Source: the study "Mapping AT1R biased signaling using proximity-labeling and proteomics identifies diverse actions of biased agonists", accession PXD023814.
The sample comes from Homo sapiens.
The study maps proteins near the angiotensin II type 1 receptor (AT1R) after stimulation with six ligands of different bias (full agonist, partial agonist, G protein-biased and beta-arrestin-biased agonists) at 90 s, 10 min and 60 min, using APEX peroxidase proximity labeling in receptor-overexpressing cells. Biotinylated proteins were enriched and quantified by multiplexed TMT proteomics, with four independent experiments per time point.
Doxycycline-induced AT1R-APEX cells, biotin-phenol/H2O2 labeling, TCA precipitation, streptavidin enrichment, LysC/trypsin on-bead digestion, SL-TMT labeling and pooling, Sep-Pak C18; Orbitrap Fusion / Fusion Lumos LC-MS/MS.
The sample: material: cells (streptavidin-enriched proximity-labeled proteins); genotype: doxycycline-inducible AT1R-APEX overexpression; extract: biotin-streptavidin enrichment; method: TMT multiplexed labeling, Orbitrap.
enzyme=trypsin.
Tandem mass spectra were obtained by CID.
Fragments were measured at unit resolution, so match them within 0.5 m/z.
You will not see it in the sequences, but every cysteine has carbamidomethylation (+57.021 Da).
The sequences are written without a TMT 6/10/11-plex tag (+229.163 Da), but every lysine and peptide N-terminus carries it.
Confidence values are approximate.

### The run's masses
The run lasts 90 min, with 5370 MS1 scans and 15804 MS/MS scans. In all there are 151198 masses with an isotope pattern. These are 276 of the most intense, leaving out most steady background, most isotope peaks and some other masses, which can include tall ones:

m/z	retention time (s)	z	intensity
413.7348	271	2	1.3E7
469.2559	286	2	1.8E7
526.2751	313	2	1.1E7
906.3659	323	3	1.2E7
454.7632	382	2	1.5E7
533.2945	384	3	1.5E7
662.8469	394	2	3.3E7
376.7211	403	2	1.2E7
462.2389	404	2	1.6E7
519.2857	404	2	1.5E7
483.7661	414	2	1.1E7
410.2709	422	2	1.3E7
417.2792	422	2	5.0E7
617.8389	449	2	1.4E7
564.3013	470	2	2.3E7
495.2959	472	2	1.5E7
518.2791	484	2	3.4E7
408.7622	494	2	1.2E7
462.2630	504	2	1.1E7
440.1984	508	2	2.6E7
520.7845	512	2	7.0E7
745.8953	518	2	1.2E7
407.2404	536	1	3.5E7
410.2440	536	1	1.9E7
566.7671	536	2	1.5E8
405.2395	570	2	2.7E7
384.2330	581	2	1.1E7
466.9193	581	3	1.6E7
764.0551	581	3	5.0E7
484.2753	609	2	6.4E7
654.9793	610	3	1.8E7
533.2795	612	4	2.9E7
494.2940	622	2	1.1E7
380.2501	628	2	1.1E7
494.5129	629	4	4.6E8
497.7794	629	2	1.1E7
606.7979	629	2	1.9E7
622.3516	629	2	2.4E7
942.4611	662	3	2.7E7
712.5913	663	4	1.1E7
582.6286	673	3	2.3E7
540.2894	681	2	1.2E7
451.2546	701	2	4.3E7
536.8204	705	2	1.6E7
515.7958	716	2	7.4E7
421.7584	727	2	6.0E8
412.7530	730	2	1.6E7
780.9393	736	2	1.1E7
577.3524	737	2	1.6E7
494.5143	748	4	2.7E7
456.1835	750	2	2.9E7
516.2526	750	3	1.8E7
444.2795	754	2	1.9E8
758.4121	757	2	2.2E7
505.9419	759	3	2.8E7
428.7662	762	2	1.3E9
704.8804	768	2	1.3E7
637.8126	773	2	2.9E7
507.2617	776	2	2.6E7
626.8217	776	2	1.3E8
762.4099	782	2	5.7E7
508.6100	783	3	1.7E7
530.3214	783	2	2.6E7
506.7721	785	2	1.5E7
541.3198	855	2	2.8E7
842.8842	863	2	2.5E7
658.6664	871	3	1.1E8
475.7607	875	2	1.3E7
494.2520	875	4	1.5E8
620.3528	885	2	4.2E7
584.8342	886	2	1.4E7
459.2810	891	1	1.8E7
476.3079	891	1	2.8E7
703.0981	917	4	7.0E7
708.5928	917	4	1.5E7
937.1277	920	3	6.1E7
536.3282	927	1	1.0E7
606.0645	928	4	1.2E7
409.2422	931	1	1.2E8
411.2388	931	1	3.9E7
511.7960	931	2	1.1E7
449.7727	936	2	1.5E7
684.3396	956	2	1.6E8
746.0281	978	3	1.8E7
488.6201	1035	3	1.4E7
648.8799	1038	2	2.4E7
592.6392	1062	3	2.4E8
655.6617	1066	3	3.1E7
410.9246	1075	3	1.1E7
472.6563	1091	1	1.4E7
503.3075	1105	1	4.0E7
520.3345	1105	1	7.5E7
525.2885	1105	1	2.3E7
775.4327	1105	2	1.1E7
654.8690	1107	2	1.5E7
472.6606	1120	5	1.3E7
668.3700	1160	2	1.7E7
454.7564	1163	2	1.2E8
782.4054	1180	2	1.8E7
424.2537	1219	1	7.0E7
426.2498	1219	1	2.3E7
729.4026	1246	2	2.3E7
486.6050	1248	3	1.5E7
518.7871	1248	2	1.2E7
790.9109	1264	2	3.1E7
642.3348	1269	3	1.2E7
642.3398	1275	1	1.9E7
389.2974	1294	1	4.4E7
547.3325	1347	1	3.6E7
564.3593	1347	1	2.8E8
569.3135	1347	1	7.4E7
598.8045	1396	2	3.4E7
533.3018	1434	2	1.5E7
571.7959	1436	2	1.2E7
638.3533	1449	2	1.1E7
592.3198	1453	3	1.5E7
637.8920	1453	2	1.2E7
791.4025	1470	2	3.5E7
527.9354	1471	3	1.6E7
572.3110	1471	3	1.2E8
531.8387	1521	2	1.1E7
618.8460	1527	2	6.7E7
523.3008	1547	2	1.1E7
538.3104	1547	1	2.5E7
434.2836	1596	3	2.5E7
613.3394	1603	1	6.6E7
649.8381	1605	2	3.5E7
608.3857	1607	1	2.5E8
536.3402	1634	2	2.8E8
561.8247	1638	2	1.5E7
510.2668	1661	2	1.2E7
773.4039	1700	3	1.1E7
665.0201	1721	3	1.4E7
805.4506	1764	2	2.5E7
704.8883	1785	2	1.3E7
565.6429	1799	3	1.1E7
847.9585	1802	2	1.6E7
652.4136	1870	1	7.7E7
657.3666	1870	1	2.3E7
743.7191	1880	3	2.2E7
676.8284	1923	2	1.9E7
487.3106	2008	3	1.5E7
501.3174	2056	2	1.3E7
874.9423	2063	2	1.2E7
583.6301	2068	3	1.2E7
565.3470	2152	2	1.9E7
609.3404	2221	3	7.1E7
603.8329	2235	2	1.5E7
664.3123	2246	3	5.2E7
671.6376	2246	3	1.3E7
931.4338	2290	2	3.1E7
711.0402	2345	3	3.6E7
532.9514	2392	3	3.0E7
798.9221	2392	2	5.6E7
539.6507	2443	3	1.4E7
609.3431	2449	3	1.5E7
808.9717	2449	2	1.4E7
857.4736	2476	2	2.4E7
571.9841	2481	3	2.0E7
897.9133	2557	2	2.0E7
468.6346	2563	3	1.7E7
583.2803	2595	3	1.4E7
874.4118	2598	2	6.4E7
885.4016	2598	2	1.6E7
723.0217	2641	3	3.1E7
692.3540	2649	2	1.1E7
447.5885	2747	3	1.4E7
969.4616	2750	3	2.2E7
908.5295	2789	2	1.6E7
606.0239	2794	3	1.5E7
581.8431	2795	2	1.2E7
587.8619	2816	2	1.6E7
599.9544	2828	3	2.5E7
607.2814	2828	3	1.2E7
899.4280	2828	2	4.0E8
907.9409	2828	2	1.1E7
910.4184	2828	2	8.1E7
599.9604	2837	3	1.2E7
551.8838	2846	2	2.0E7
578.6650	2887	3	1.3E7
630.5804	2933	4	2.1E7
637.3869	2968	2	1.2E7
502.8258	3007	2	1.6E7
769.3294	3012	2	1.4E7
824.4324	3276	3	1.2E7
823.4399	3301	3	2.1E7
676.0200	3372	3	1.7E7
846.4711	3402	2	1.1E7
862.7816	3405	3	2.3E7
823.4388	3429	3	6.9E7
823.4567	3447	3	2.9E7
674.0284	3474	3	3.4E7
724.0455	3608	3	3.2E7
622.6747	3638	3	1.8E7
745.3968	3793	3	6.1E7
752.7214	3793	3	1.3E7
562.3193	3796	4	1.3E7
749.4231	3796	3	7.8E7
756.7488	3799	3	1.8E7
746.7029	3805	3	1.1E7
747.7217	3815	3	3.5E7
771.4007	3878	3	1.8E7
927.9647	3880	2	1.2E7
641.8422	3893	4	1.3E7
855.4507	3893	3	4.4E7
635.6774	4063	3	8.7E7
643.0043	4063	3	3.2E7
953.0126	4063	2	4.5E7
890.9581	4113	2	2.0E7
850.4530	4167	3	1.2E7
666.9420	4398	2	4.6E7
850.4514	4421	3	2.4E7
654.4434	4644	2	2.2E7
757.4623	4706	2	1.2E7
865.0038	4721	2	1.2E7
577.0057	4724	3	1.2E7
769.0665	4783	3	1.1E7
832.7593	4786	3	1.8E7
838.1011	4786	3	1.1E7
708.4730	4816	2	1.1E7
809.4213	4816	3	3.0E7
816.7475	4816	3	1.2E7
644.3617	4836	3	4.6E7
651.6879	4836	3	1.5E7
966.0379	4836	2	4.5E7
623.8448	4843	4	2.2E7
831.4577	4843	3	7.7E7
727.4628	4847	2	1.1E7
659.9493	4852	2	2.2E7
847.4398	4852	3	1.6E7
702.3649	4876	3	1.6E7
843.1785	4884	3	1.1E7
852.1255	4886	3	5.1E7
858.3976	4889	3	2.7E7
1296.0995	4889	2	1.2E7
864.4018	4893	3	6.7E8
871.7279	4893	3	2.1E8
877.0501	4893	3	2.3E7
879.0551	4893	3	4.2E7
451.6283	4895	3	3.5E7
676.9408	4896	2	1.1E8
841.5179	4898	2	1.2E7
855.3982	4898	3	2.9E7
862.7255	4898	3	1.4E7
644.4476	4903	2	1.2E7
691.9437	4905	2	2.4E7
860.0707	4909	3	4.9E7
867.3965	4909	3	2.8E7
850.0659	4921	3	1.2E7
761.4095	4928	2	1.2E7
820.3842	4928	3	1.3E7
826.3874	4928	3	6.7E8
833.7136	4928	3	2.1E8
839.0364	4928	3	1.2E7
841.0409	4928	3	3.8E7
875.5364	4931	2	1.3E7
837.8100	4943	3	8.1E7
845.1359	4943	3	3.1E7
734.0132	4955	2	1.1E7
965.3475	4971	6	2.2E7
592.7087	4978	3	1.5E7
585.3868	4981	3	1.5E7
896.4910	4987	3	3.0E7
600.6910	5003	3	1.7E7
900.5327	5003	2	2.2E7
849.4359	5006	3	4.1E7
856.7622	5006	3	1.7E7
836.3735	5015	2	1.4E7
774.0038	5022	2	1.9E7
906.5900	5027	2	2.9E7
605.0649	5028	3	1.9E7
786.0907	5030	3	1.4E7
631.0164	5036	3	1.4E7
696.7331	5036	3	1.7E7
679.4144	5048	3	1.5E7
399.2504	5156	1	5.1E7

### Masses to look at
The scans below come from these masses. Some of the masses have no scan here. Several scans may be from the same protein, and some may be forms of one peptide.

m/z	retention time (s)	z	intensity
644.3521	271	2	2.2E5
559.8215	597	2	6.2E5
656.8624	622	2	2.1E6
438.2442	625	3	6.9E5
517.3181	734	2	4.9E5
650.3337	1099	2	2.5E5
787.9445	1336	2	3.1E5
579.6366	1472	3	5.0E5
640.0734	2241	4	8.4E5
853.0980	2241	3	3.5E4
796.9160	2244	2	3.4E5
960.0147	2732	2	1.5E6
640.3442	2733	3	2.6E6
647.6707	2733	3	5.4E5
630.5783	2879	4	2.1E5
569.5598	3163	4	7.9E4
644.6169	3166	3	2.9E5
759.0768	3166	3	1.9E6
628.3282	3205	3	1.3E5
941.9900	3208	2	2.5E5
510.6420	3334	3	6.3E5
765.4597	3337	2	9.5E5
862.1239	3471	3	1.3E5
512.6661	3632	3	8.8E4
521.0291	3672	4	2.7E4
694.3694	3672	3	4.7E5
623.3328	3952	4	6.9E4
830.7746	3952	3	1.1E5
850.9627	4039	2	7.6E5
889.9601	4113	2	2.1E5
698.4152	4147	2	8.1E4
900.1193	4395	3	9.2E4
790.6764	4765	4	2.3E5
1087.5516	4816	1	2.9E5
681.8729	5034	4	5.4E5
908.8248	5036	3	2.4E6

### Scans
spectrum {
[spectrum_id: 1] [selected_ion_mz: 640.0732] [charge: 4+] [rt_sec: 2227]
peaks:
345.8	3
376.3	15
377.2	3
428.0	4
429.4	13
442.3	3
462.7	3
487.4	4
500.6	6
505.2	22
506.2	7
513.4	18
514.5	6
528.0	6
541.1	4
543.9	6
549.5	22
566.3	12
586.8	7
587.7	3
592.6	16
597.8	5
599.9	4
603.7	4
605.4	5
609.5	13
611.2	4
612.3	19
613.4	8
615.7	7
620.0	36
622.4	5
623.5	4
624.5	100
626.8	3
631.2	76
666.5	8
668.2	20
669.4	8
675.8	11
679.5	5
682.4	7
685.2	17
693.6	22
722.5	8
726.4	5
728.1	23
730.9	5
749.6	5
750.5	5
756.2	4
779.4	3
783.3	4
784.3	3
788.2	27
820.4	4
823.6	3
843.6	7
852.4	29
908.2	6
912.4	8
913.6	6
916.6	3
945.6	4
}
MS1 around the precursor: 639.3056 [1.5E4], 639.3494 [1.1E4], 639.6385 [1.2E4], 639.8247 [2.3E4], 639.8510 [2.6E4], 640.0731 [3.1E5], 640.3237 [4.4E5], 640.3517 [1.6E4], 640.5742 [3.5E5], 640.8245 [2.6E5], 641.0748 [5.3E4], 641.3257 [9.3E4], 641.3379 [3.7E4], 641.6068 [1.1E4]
Matched peaks: 376.3: y1; 377.2: y1+i; 442.3: b2; 505.2: y2; 506.2: y2+i; 513.4: b3; 514.5: b3+i; 549.5: b8^2; 612.3: b4; 613.4: b4+i; 624.5: b9^2; 668.2: y3; 693.6: b10^2; 726.4: b5; 730.9: y9^2; 783.3: y4; 788.2: y10^2; 852.4: y11^2; 912.4: y5
Putative peptide: VLAVNQENEHLM(+15.99)EDYEK with a sodium ion in place of a proton (+21.982 Da) (unlocalised)
Estimated confidence: 90%
Could also be: none found

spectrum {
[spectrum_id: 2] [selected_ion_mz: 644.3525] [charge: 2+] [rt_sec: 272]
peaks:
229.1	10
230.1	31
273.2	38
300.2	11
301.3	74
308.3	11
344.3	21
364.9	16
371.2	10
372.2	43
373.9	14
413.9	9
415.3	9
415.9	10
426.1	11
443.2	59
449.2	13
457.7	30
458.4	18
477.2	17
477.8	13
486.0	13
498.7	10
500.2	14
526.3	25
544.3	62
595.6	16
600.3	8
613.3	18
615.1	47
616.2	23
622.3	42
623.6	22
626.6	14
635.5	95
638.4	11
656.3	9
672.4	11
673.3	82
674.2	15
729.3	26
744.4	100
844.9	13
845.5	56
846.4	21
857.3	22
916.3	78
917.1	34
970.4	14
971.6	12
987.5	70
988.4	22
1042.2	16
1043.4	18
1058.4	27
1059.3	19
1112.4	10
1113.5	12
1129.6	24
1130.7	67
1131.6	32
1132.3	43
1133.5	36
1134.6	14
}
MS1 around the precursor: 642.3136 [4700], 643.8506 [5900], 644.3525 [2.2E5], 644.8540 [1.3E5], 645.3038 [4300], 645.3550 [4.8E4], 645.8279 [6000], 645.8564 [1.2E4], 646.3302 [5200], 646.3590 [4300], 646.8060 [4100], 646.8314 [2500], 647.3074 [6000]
Matched peaks: 229.1: y2-NH3; 273.2: a1; 300.2: y3-NH3; 301.3: b1; 344.3: a2; 372.2: b2; 373.9: y4; 415.3: a3; 443.2: b3; 526.3: b4-H2O; 544.3: b4; 615.1: b5; 635.5: precursor-H2O^2; 656.3: y8-NH3; 672.4: b6; 673.3: y8; 674.2: y8+i; 729.3: b7; 744.4: y9; 845.5: y10; 846.4: y10+i; 857.3: b8; 916.3: y11; 917.1: y11+i; 970.4: y12-NH3; 987.5: y12; 988.4: y12+i; 1113.5: b12
Putative peptide: AAATAGGQGGAAR
Estimated confidence: 99%
Could also be: none found

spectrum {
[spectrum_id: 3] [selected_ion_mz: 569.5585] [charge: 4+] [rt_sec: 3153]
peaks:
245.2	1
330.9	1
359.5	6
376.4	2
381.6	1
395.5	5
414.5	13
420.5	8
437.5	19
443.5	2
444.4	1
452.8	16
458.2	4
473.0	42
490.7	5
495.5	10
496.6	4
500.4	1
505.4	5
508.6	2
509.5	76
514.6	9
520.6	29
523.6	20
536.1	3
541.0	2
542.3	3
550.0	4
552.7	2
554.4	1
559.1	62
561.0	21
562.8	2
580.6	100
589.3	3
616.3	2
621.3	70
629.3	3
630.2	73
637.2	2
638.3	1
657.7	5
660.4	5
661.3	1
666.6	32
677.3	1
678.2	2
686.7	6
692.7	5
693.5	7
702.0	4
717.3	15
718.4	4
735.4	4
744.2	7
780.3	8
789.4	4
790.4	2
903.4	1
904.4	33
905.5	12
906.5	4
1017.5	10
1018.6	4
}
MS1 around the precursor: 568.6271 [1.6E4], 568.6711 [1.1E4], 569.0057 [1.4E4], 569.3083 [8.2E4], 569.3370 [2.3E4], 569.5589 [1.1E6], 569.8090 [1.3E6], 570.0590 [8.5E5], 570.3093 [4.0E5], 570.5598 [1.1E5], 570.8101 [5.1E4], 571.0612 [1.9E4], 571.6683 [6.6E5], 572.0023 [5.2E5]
Matched peaks: 376.4: y1; 437.5: y5^2; 452.8: b6^2; 473.0: y6^2; 505.4: y2; 509.5: b7^2; 523.6: y7^2; 559.1: b8^2; 580.6: y8^2; 589.3: b3; 630.2: y9^2; 660.4: b4; 661.3: b4+i; 666.6: b10^2; 686.7: y10^2; 702.0: b11^2; 717.3: y4; 718.4: y4+i; 744.2: y11^2; 789.4: b5; 790.4: b5+i; 904.4: b6; 905.5: b6+i; 1017.5: b7; 1018.6: b7+i
Putative peptide: MLDAEDIVNTARPDEK
Estimated confidence: 99%
Could also be: none found

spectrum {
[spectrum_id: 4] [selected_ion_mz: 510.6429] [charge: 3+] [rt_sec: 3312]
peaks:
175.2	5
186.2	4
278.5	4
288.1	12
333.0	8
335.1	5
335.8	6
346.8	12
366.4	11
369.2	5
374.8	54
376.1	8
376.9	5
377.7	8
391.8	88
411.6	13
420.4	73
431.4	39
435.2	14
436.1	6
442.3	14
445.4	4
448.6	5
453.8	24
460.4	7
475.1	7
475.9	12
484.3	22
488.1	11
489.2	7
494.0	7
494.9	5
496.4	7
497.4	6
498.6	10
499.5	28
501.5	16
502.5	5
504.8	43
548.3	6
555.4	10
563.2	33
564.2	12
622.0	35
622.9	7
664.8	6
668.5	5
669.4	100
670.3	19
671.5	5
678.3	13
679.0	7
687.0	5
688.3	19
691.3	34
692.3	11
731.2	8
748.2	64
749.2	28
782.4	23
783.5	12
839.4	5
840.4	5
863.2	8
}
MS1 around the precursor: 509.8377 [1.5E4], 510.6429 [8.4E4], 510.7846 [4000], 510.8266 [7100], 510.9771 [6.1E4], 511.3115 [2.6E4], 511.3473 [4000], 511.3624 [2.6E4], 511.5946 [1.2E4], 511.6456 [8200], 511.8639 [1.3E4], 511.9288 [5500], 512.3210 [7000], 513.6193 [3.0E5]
Matched peaks: 288.1: y2; 374.8: y6^2; 391.8: b5^2; 420.4: b6^2; 431.4: y7^2; 435.2: y3; 442.3: b2; 484.3: b7^2; 488.1: y8^2; 504.8: precursor-H2O^3; 548.3: b8^2; 555.4: b3; 563.2: y4; 564.2: y4+i; 622.0: b9^2; 669.4: b4; 670.3: b4+i; 678.3: b10^2; 691.3: y5; 692.3: y5+i; 731.2: y6-NH3; 748.2: y6; 749.2: y6+i; 782.4: b5; 783.5: b5+i; 839.4: b6
Putative peptide: VLLNIGQQM(+15.99)LR
Estimated confidence: 99%
Could also be: none found

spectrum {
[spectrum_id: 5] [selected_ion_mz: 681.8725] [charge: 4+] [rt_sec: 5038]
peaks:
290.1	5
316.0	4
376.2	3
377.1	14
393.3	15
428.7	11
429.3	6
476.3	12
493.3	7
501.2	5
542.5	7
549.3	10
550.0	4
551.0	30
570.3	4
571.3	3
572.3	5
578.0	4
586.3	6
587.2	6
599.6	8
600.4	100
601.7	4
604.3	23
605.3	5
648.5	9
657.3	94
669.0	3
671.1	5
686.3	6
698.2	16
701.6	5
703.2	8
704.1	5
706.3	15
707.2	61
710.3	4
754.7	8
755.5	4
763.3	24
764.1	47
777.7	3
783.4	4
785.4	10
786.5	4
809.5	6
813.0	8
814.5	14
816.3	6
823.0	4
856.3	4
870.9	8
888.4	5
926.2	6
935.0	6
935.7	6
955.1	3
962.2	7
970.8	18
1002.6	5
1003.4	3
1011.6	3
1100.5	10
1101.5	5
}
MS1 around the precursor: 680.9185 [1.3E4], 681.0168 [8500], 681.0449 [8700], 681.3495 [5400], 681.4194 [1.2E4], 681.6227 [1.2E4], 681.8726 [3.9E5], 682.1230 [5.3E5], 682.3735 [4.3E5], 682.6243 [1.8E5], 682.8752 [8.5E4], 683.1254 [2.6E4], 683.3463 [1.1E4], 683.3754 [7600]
Matched peaks: 290.1: y2; 377.1: y3; 393.3: b6^2; 476.3: y4; 501.2: b3; 549.3: y10^2; 551.0: b9^2; 572.3: b4; 586.3: y5-H2O; 604.3: y5; 605.3: y5+i; 648.5: y12-H2O^2; 657.3: y12^2; 706.3: b12^2; 707.2: y13^2; 764.1: b13^2; 785.4: b6; 786.5: b6+i; 813.0: y15^2; 814.5: b14^2; 870.9: y16^2; 935.0: y17^2; 955.1: b17^2; 970.8: y18^2; 1100.5: b9; 1101.5: b9+i
Putative peptide: DGVANVAEDVLVDTPIALVQVSDR
Estimated confidence: 99%
Could also be: none found

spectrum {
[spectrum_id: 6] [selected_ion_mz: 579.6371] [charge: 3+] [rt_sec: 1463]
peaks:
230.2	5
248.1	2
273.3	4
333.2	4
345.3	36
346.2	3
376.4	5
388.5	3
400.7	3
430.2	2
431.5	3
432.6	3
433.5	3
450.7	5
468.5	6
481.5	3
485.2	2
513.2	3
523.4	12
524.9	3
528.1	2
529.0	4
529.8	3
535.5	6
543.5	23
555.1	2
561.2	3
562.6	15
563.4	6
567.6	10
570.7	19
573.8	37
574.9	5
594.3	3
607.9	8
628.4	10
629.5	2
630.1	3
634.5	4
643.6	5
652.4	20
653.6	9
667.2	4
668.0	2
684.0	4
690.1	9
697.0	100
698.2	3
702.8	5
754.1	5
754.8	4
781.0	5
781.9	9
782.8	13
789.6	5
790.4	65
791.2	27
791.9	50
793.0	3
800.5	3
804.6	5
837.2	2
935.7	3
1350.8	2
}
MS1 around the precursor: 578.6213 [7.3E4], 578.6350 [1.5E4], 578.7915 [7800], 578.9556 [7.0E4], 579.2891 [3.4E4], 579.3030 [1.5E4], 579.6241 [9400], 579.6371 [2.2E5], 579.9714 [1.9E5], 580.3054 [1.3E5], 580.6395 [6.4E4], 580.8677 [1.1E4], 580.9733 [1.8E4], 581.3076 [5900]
Matched peaks: nothing assigned
Putative peptide: no confident match

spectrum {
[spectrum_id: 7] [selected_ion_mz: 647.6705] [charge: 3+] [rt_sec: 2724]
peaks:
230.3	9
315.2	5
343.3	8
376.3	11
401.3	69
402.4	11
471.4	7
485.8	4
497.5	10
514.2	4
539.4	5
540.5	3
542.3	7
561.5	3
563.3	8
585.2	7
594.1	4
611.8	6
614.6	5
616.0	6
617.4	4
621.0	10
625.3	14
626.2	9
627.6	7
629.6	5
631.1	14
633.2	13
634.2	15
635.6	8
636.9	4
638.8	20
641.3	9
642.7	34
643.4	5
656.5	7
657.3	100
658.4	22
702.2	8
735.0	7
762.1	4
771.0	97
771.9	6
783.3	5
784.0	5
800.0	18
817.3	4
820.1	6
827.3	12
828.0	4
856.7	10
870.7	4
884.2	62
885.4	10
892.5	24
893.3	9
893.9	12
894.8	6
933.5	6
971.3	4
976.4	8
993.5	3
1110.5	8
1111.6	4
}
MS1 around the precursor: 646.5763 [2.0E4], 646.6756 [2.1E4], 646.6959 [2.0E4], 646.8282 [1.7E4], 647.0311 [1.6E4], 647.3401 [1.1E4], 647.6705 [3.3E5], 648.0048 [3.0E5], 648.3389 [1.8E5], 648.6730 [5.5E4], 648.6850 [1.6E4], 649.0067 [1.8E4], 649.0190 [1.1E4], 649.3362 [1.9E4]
Matched peaks: 315.2: a1; 343.3: b1; 401.3: y3; 402.4: y3+i; 471.4: b3; 497.5: y8^2; 542.3: b4; 561.5: y9^2; 638.8: b10^2; 642.7: y10^2; 657.3: b5; 658.4: b5+i; 771.0: b12^2; 800.0: y14^2; 827.3: b13^2; 884.2: b14^2; 976.4: y8-NH3; 993.5: y8
Putative peptide: IGAADYQPTEQDILR and a sodium ion in place of a proton (+21.982 Da), position not fixed by the fragments
Estimated confidence: 90%
Could also be: none found

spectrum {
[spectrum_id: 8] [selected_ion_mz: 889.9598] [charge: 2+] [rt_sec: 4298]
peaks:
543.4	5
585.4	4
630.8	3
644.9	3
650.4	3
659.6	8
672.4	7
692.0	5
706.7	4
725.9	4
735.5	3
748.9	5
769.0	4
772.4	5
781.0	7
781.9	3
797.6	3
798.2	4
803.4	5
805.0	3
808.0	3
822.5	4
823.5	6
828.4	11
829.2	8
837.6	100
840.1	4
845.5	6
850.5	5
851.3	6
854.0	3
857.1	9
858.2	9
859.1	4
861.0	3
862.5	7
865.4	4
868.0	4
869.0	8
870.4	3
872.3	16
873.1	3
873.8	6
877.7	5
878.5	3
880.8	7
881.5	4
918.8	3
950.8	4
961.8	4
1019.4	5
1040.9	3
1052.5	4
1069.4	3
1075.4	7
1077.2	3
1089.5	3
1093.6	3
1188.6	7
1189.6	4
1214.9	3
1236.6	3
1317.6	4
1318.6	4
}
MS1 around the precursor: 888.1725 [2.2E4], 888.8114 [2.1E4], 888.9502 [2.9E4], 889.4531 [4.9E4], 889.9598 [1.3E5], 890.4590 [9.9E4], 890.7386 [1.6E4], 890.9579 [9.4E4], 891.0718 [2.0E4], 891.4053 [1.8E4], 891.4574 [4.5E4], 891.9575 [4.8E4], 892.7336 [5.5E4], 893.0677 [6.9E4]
Matched peaks: 543.4: b3; 672.4: b4; 803.4: b5; 1089.5: y10-H2O; 1188.6: b9; 1189.6: b9+i; 1236.6: y11; 1317.6: b10; 1318.6: b10+i
Putative peptide: ISIEMNGTLEDQLS
Estimated confidence: 90%
Could also be: none found

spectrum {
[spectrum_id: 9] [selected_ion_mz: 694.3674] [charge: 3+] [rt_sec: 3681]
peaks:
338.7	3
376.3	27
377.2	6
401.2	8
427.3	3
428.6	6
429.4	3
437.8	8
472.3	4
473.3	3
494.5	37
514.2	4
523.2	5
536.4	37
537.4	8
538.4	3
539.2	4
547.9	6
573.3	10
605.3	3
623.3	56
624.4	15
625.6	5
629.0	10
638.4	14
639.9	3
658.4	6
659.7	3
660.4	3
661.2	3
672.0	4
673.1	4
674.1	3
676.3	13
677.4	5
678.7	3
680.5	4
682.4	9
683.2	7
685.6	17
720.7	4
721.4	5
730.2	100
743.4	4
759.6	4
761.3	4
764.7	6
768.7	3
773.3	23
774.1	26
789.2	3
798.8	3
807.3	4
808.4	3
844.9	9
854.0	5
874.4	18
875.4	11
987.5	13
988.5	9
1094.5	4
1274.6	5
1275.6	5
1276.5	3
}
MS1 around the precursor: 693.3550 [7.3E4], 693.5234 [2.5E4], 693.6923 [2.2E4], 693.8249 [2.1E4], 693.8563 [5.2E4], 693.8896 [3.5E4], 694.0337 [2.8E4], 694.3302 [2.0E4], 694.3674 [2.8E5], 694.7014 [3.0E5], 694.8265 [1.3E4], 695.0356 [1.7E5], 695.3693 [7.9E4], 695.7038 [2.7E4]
Matched peaks: 376.3: y1; 377.2: y1+i; 494.5: b7^2; 536.4: y2; 537.4: y2+i; 547.9: y8^2; 573.3: b3; 605.3: y3-H2O; 623.3: y3; 624.4: y3+i; 629.0: b10-H2O^2; 660.4: b4; 676.3: y4-H2O; 685.6: b11-H2O^2; 730.2: b12^2; 743.4: b5-H2O; 761.3: b5; 773.3: b13^2; 874.4: b6; 875.4: b6+i; 987.5: b7; 988.5: b7+i; 1094.5: y8; 1274.6: b10; 1275.6: b10+i
Putative peptide: EDVSTLIGDDLASCK
Estimated confidence: 99%
Could also be: none found

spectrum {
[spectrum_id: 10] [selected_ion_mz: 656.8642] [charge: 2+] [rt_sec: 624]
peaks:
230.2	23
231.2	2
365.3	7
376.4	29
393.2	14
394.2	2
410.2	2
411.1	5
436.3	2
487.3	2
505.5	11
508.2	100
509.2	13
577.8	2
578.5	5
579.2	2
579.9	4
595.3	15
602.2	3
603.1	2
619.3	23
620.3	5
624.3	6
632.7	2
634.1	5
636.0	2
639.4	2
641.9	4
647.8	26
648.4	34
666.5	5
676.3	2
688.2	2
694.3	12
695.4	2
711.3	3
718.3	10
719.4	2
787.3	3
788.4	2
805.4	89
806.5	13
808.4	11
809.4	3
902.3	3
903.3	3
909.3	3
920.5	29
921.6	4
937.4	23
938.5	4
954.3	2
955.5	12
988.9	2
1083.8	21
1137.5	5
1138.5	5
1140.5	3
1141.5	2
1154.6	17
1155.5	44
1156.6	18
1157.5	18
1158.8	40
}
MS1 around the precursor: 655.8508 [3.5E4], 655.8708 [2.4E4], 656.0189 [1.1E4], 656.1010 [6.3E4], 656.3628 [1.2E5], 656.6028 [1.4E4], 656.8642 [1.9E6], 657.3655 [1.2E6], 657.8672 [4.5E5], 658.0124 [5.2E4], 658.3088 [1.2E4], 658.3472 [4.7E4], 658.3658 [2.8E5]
Matched peaks: 365.3: a1; 376.4: y1; 393.2: b1; 394.2: b1+i; 508.2: b2; 509.2: b2+i; 595.3: b3; 619.3: y3; 620.3: y3+i; 647.8: precursor-H2O^2; 676.3: b4-H2O; 694.3: b4; 695.4: b4+i; 718.3: y4; 719.4: y4+i; 787.3: y5-H2O; 805.4: y5; 806.5: y5+i; 808.4: b5; 809.4: b5+i; 909.3: a6; 920.5: y6; 921.6: y6+i; 937.4: b6; 938.5: b6+i
Putative peptide: YDSVNEK
Estimated confidence: 99%
Could also be: none found

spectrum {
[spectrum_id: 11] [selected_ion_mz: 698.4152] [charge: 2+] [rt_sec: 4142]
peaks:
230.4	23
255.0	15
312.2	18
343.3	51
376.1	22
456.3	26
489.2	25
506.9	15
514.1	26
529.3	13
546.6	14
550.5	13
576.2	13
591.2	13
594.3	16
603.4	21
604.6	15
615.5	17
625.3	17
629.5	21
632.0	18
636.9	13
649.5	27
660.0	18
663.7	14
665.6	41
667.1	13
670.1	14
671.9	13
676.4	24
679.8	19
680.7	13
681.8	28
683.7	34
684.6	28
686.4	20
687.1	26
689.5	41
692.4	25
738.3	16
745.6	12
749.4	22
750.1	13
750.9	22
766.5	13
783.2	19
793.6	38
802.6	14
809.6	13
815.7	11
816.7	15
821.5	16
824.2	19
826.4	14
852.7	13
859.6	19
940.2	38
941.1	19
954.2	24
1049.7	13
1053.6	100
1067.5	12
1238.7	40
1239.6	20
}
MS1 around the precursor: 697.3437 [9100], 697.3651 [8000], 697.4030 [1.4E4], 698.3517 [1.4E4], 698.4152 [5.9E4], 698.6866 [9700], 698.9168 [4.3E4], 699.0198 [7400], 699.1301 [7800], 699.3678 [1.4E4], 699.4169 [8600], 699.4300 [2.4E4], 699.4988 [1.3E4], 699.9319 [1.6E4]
Matched peaks: 255.0: y2-NH3; 312.2: y3-NH3; 343.3: b1; 456.3: b2; 529.3: y5; 603.4: b3; 689.5: precursor-H2O^2; 766.5: b4; 793.6: y7; 940.2: y8; 941.1: y8+i; 1049.7: b7-H2O; 1053.6: y9; 1067.5: b7
Putative peptide: ILFYTSLGPR
Estimated confidence: 99%
Could also be: none found

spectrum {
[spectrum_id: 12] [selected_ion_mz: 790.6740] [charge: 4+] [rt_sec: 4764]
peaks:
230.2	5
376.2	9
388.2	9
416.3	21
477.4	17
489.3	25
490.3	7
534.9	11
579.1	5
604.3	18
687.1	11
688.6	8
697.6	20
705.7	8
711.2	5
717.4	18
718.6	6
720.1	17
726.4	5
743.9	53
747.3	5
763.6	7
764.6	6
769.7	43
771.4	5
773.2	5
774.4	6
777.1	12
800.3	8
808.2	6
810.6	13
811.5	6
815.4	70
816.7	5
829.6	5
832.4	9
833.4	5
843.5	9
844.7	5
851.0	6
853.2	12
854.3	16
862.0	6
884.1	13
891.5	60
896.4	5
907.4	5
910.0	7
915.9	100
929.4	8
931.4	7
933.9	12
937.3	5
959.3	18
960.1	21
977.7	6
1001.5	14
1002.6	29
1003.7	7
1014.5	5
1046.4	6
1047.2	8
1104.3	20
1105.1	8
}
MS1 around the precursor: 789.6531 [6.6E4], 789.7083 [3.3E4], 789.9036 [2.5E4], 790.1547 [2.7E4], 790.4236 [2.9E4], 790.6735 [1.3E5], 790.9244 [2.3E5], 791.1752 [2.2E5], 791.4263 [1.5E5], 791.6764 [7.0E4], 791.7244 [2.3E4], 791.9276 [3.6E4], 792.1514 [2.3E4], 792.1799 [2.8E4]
Matched peaks: 376.2: y1; 388.2: a1; 416.3: b1; 489.3: y2; 490.3: y2+i; 534.9: y7^2; 604.3: y3; 697.6: y10^2; 717.4: y4; 769.7: y16^3; 810.6: y12^2 or b10-H2O^2; 815.4: y5-NH3; 832.4: y5; 833.4: y5+i; 854.3: b5; 884.1: b11^2; 915.9: y20^3; 931.4: y6; 933.9: b12^2; 1046.4: b14^2
Putative peptide: WPPEDEISKPEVPEDVDLDLK with a sodium ion in place of a proton (+21.982 Da) (unlocalised)
Estimated confidence: 90%
Could also be: none found

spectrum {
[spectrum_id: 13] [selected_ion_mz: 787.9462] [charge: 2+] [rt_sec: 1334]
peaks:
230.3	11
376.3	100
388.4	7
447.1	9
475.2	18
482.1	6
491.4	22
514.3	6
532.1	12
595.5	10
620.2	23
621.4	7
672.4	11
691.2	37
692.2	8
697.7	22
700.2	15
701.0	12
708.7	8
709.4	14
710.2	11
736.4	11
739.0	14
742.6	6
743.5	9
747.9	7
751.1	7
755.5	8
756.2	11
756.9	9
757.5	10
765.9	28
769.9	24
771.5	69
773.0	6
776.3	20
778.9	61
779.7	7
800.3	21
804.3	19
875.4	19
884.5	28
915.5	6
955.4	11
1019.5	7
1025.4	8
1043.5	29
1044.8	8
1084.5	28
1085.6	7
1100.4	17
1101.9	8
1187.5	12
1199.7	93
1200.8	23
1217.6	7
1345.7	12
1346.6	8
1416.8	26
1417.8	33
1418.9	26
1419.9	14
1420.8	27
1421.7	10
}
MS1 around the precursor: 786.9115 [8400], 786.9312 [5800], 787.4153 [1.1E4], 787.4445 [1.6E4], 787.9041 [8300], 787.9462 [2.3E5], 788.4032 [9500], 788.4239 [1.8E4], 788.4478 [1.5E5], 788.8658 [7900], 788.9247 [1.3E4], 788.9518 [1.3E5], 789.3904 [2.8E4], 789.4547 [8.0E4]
Matched peaks: 376.3: y1; 388.4: b2; 447.1: a3; 475.2: b3; 491.4: y2; 514.3: b4-H2O; 532.1: b4; 620.2: y3; 621.4: y3+i; 691.2: y4; 692.2: y4+i; 700.2: b6; 771.5: b7; 778.9: precursor-H2O^2; 804.3: y5; 875.4: y6; 884.5: b8; 955.4: b9; 1025.4: y8-H2O; 1043.5: y8; 1084.5: b10; 1085.6: b10+i; 1100.4: y9; 1187.5: y10; 1199.7: b11; 1200.8: b11+i
Putative peptide: GTSGPAALAEDK
Estimated confidence: 99%
Could also be: none found

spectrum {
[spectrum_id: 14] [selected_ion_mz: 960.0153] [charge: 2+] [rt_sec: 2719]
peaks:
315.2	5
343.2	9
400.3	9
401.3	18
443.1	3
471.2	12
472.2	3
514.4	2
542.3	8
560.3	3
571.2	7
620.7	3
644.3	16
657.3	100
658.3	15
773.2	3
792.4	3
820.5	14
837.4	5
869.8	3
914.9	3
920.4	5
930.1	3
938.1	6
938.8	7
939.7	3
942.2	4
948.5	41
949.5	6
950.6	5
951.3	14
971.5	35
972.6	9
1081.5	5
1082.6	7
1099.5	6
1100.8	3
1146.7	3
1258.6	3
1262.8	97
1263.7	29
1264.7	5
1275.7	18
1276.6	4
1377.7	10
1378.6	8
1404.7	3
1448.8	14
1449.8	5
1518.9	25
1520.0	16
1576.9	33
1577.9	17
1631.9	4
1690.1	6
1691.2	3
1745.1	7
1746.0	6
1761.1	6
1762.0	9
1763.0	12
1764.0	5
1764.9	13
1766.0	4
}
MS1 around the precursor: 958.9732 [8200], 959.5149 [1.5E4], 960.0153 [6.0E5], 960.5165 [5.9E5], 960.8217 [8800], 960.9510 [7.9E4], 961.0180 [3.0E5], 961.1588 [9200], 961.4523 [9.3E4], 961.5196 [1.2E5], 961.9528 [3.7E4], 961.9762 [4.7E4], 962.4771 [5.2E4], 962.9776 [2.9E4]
Compared with scan 7, this peptide measures about 21.97 Da lighter. Recurring here: that scan's b1, b3, b4, b5 and y3. Moved by the same mass: that scan's y8 to 971.5.
Matched peaks: 315.2: a1; 343.2: b1; 400.3: b2; 401.3: y3; 443.1: a3; 471.2: b3; 472.2: b3+i; 514.4: a4; 542.3: b4; 644.3: y5; 657.3: b5; 658.3: b5+i; 792.4: a6; 820.5: b6; 948.5: b7; 949.5: b7+i; 951.3: precursor-H2O^2; 971.5: y8; 972.6: y8+i; 1081.5: y9-H2O; 1082.6: y9-NH3; 1099.5: y9; 1146.7: b9; 1258.6: b10-NH3; 1262.8: y10; 1263.7: y10+i; 1275.7: b10; 1276.6: b10+i; 1377.7: y11; 1378.6: y11+i; 1448.8: y12; 1449.8: y12+i; 1518.9: b12; 1520.0: b12+i; 1576.9: y14; 1577.9: y14+i; 1631.9: b13; 1745.1: b14; 1746.0: b14+i
Putative peptide: IGAADYQPTEQDILR
Estimated confidence: 99%
Could also be: none found

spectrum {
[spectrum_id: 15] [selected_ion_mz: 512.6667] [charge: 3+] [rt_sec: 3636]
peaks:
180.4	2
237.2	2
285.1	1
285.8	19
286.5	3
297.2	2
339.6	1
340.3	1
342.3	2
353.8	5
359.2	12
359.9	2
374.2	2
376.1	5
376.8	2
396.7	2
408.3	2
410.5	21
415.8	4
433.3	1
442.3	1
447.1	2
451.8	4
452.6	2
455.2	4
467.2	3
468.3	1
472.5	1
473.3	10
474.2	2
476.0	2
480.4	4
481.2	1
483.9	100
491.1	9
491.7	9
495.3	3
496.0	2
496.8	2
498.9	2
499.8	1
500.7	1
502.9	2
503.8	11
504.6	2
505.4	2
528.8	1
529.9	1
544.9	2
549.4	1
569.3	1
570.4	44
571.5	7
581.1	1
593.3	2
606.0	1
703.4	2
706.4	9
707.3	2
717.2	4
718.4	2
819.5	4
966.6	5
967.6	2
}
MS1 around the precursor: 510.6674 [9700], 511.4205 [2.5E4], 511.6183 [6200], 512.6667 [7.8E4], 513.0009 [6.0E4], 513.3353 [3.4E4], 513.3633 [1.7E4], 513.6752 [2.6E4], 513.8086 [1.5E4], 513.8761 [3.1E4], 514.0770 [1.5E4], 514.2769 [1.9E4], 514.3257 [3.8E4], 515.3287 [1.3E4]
Matched peaks: 237.2: y2^2; 285.8: y3^2; 353.8: b4^2; 359.2: y4^2 or y1-NH3; 376.1: y1; 410.5: b5^2; 415.8: y5^2; 473.3: y2; 474.2: y2+i; 480.4: b2; 483.9: b6^2; 570.4: y3; 571.5: y3+i; 593.3: b3; 706.4: b4; 707.3: b4+i; 717.2: y4; 819.5: b5; 966.6: b6; 967.6: b6+i
Putative peptide: LHLLLM(+15.99)PPK
Estimated confidence: 99%
Could also be: none found

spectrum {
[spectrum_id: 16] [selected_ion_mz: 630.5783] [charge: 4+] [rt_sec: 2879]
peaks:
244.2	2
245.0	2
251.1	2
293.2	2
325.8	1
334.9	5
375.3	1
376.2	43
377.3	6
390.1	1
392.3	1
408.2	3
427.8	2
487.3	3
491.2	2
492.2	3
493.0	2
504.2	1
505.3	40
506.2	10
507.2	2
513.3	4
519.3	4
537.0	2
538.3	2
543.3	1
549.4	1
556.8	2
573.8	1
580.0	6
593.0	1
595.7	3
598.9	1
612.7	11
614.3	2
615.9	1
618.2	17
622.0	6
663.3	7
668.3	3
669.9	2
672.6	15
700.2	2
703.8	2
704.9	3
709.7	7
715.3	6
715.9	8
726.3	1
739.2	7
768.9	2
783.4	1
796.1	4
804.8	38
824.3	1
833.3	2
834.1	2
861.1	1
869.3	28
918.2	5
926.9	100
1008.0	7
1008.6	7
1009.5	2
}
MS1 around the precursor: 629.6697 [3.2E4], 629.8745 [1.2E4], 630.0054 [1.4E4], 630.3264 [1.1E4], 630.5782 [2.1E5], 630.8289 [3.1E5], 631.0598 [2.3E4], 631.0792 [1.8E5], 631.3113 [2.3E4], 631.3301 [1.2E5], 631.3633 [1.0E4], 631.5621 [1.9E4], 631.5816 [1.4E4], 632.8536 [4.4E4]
Against scan 1, the neutral mass is about 37.98 Da lighter. Recurring here: scan 1's b3, y1, y2 and y3.
Matched peaks: 334.9: y3^2; 376.2: y1; 377.3: y1+i; 487.3: y2-H2O; 505.3: y2; 506.2: y2+i; 513.3: b3; 668.3: y3; 739.2: b11^2; 804.8: b12^2; 869.3: b13^2; 926.9: b14^2; 1008.0: b15^2
Putative peptide: VLAVNQENEHLMEDYEK
Estimated confidence: 99%
Could also be: none found

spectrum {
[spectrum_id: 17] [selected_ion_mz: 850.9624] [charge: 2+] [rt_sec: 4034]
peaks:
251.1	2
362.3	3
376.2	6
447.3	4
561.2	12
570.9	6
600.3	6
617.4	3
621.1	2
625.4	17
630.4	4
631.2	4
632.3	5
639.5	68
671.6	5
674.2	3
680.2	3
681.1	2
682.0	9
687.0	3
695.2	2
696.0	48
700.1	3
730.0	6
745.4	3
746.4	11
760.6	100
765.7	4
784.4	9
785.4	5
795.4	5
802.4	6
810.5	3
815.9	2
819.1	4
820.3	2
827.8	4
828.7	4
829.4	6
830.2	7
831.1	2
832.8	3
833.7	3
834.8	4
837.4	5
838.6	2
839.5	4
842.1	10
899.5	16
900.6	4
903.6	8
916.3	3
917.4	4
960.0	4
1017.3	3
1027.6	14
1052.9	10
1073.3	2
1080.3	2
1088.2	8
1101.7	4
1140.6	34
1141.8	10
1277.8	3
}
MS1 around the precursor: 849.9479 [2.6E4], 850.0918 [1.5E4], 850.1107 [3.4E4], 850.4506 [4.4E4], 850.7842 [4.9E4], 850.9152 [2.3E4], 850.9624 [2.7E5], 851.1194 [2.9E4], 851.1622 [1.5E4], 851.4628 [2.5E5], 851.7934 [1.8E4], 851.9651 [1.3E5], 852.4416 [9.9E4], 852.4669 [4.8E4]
Matched peaks: 561.2: y4; 600.3: b3; 639.5: b9^2; 674.2: y5; 696.0: b10^2; 760.6: b11^2; 784.4: b5; 802.4: y6; 842.1: precursor-H2O^2; 899.5: b6; 900.6: b6+i; 917.4: y7; 1027.6: b7; 1101.7: y9; 1140.6: b8; 1277.8: b9
Putative peptide: QLEAIDQLHLEY
Estimated confidence: 99%
Could also be: none found

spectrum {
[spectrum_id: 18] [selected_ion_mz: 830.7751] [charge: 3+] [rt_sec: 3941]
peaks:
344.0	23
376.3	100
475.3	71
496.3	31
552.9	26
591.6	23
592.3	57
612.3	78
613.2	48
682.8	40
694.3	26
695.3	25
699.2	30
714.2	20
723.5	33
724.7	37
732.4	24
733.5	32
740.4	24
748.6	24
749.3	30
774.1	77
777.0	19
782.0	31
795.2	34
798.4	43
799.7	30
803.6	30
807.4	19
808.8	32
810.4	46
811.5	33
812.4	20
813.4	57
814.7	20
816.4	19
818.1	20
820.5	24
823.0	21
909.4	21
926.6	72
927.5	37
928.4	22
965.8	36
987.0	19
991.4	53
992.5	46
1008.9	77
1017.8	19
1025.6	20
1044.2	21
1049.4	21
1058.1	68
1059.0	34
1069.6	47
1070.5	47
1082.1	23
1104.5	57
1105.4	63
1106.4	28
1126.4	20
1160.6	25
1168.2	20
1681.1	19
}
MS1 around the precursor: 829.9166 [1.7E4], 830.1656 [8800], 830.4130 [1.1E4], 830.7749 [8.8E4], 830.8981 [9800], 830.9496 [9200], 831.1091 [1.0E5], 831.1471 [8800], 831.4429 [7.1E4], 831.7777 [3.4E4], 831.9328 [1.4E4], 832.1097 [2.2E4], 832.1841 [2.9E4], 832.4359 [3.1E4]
Matched peaks: 376.3: y1; 475.3: y2; 552.9: b8^2; 612.3: y3 or b4; 682.8: b10^2; 694.3: y10^2; 733.5: b11^2; 740.4: y4; 774.1: b12-H2O^2; 810.4: b6-H2O; 811.5: y5; 812.4: y5+i; 823.0: y12-H2O^2; 909.4: y6-NH3; 926.6: y6; 927.5: y6+i; 991.4: b7; 1008.9: b16^2; 1025.6: y7; 1049.4: b17-NH3^2 or b17-H2O^2; 1058.1: b17^2; 1104.5: b8
Putative peptide: VEGPSEYIMETVDAQHVK
Estimated confidence: 99%
Could also be: none found

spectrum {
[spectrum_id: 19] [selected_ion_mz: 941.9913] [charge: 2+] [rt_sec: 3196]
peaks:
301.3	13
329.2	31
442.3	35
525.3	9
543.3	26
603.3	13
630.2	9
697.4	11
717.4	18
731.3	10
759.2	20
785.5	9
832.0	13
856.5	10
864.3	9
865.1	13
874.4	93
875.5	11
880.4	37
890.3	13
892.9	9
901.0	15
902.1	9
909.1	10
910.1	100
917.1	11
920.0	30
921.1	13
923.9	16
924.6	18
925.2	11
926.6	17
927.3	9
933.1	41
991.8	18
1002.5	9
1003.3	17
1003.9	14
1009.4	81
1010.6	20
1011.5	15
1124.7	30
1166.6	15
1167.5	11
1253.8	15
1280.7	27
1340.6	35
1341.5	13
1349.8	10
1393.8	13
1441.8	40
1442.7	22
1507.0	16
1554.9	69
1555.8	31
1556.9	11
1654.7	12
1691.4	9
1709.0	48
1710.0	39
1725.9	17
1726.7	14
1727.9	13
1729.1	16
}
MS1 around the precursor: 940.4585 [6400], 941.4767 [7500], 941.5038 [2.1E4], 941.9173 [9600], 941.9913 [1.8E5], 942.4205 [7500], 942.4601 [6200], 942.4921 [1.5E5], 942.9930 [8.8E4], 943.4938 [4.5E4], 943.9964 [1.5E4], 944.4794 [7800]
Matched peaks: 301.3: a1; 329.2: b1; 442.3: b2; 525.3: b3-H2O; 543.3: b3; 603.3: y5; 630.2: b4; 717.4: y6; 759.2: b5; 856.5: b6-H2O; 874.4: b6; 875.5: b6+i; 880.4: y7; 933.1: precursor-H2O^2; 1009.4: y8; 1010.6: y8+i; 1124.7: y9; 1166.6: b8; 1167.5: b8+i; 1280.7: b9; 1340.6: y11; 1341.5: y11+i; 1393.8: b10; 1441.8: y12; 1442.7: y12+i; 1507.0: b11; 1554.9: y13; 1555.8: y13+i; 1709.0: b13; 1710.0: b13+i
Putative peptide: VLTSEDEYNLLSDR
Estimated confidence: 99%
Could also be: none found

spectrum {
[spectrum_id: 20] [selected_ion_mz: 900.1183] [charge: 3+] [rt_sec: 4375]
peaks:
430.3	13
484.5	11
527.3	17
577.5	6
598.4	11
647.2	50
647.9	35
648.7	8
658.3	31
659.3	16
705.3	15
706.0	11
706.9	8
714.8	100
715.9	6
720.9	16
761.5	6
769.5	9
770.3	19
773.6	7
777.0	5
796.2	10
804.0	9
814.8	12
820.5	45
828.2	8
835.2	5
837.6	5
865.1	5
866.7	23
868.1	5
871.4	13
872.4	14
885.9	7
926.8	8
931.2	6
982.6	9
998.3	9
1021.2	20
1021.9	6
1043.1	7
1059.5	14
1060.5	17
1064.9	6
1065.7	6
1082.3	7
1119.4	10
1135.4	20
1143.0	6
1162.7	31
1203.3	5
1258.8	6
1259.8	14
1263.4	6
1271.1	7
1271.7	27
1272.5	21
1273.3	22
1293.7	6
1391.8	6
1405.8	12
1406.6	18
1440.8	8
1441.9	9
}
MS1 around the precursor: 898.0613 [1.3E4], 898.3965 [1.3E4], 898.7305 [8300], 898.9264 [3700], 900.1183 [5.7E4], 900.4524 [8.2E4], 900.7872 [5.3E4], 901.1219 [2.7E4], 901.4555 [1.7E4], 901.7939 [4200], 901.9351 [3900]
Matched peaks: 430.3: b2; 484.5: y8^2; 527.3: y4-H2O; 577.5: b3; 647.2: b9^2; 658.3: y5; 659.3: y5+i; 705.3: b4; 720.9: b10^2; 769.5: b11^2; 773.6: y6; 820.5: y14^2; 866.7: b13^2; 1021.2: b16^2; 1059.5: b7; 1135.4: y19^2; 1258.8: y11; 1293.7: b9; 1405.8: y12; 1440.8: b10; 1441.9: b10+i
Putative peptide: EAFQPQEPDFPPPPPDLEQLR, carrying a sodium ion in place of a proton (+21.982 Da) at an undetermined site
Estimated confidence: 90%
Could also be: none found

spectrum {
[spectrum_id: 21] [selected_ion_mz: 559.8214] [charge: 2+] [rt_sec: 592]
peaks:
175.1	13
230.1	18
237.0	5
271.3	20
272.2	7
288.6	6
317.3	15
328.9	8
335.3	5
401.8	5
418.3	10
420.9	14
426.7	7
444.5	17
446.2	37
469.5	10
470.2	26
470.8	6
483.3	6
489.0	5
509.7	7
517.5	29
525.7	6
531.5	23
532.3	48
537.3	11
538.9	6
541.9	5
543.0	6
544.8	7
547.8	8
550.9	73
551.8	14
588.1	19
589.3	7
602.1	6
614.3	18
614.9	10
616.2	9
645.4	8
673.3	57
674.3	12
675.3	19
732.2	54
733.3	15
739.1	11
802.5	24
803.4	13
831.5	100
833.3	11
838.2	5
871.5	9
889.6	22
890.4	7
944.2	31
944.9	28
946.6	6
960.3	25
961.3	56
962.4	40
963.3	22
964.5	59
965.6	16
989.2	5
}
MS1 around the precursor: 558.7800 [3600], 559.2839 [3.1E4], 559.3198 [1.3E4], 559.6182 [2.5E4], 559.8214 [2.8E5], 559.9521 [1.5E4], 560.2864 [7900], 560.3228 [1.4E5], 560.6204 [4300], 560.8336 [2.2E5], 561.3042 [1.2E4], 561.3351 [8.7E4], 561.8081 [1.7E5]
Matched peaks: 175.1: y1; 317.3: b1; 401.8: y8^2; 418.3: a2; 444.5: y4; 446.2: b2; 517.5: b3; 531.5: y5; 550.9: precursor-H2O^2; 673.3: y7; 674.3: y7+i; 675.3: b5; 732.2: b6; 733.3: b6+i; 802.5: y8; 803.4: y8+i; 831.5: b7
Putative peptide: SEAASGVLR
Estimated confidence: 99%
Could also be: none found

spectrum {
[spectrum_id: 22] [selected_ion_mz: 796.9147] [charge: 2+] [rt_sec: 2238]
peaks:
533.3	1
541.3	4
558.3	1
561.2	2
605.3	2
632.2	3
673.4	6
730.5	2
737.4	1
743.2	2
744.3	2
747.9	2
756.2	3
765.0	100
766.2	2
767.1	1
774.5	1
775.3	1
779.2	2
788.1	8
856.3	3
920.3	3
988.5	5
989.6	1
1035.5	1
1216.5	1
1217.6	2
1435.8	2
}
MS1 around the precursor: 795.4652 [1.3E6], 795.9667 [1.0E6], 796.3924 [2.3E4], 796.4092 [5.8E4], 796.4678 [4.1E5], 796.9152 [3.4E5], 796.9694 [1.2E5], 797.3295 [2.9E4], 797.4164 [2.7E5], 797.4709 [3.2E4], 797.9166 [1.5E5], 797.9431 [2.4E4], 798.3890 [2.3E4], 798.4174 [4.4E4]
Matched peaks: 673.4: y6; 788.1: precursor-H2O^2; 920.3: b6; 988.5: y9; 989.6: y9+i
Putative peptide: M(+15.99)LDAEDIVNTAR
Estimated confidence: 80%
Could also be: none found

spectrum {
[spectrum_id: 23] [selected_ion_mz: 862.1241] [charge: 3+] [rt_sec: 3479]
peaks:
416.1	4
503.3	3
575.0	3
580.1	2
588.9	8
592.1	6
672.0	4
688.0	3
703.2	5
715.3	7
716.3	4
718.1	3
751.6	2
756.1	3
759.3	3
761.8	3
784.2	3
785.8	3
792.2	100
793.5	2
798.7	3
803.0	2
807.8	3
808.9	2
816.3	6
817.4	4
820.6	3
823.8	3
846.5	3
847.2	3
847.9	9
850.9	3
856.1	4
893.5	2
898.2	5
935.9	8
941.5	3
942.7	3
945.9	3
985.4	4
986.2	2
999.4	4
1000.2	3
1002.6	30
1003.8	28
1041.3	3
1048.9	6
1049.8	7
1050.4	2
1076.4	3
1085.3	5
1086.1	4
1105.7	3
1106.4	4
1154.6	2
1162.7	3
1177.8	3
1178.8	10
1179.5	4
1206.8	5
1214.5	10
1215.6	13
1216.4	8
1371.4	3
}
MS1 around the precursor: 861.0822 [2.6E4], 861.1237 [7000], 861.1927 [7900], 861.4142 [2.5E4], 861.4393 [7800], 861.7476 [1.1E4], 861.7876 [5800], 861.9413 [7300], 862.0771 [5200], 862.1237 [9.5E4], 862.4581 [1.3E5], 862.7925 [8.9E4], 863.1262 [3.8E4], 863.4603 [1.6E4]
Matched peaks: 416.1: b2; 703.2: b5; 715.3: y6; 716.3: y6+i; 759.3: y14^2; 792.2: b14^2; 807.8: y15^2; 816.3: b6; 817.4: b6+i; 941.5: y18^2; 999.4: b18^2; 1002.6: y9; 1048.9: b19^2; 1154.6: b10
Putative peptide: GESLSLPGPSPPPDGTEQVIISR, carrying a sodium ion in place of a proton (+21.982 Da) at an undetermined site
Estimated confidence: 90%
Could also be: none found

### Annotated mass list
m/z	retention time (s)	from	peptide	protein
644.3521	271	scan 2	AAATAGGQGGAAR	TUB
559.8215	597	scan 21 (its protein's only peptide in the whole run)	SEAASGVLR	ZNF185 (rests on one peptide)
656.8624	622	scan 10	YDSVNEK	PCDH7
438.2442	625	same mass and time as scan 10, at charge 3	YDSVNEK	PCDH7
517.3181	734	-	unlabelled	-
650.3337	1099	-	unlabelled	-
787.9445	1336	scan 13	GTSGPAALAEDK	TUB
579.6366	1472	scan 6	unlabelled	-
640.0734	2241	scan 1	VLAVNQENEHLM(+15.99)EDYEK, carrying a sodium ion in place of a proton (+21.982 Da) at an undetermined site	ACTN4
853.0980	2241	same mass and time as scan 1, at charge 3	VLAVNQENEHLM(+15.99)EDYEK and a sodium ion in place of a proton (+21.982 Da), position not fixed by the fragments	ACTN4
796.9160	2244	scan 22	M(+15.99)LDAEDIVNTAR (uncertain)	ACTN4, if the peptide is right
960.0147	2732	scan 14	IGAADYQPTEQDILR	GNAO1
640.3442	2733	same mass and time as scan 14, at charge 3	IGAADYQPTEQDILR	GNAO1
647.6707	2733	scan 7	IGAADYQPTEQDILR + a sodium ion in place of a proton (+21.982 Da) (site open)	GNAO1
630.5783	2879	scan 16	VLAVNQENEHLMEDYEK	ACTN4
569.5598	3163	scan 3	MLDAEDIVNTARPDEK	ACTN4
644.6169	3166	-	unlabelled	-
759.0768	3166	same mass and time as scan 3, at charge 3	MLDAEDIVNTARPDEK	ACTN4
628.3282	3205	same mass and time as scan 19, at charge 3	VLTSEDEYNLLSDR	NIBAN1
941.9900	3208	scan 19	VLTSEDEYNLLSDR	NIBAN1
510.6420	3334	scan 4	VLLNIGQQM(+15.99)LR	SLC7A1
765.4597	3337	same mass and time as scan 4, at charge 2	VLLNIGQQM(+15.99)LR	SLC7A1
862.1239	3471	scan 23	GESLSLPGPSPPPDGTEQVIISR + a sodium ion in place of a proton (+21.982 Da) (site open)	NIBAN1
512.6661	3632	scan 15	LHLLLM(+15.99)PPK	SLC4A2
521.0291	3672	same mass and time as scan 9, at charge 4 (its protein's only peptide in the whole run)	EDVSTLIGDDLASCK	THUMPD3 (rests on one peptide)
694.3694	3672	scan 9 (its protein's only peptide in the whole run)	EDVSTLIGDDLASCK	THUMPD3 (rests on one peptide)
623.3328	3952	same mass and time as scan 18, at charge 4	VEGPSEYIMETVDAQHVK	SH2B1
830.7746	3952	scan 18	VEGPSEYIMETVDAQHVK	SH2B1
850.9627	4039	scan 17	QLEAIDQLHLEY	ACTN4
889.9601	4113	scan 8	ISIEMNGTLEDQLS	ACTN4
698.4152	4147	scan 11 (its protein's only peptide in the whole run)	ILFYTSLGPR	USP8 (rests on one peptide)
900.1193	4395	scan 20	EAFQPQEPDFPPPPPDLEQLR plus a sodium ion in place of a proton (+21.982 Da), site not determined	VCL
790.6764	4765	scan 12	WPPEDEISKPEVPEDVDLDLK and a sodium ion in place of a proton (+21.982 Da), position not fixed by the fragments	LIMA1
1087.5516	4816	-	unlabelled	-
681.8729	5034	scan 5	DGVANVAEDVLVDTPIALVQVSDR	PCDH7
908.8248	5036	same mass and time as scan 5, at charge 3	DGVANVAEDVLVDTPIALVQVSDR	PCDH7

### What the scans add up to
- Scans 1, 3, 8, 16 and 17: 4 peptides of Alpha-actinin-4 (ACTN4, O43707). These scans cover residues 240-255, 284-300, 522-533 and 675-688 of its 911 residues. Scan 22 may belong here too.
- Scans 2 and 13: 2 peptides of Tubby protein homolog (TUB, P50607). These scans cover residues 112-124 and 133-144 of its 506 residues.
- Scans 5 and 10: 2 peptides of Protocadherin-7 (PCDH7, O60245). These scans cover residues 427-450 and 964-970 of its 1069 residues.
- Scans 19 and 23: 2 peptides of Protein Niban 1 (NIBAN1, Q9BZQ8). These scans cover residues 125-138 and 637-659 of its 928 residues.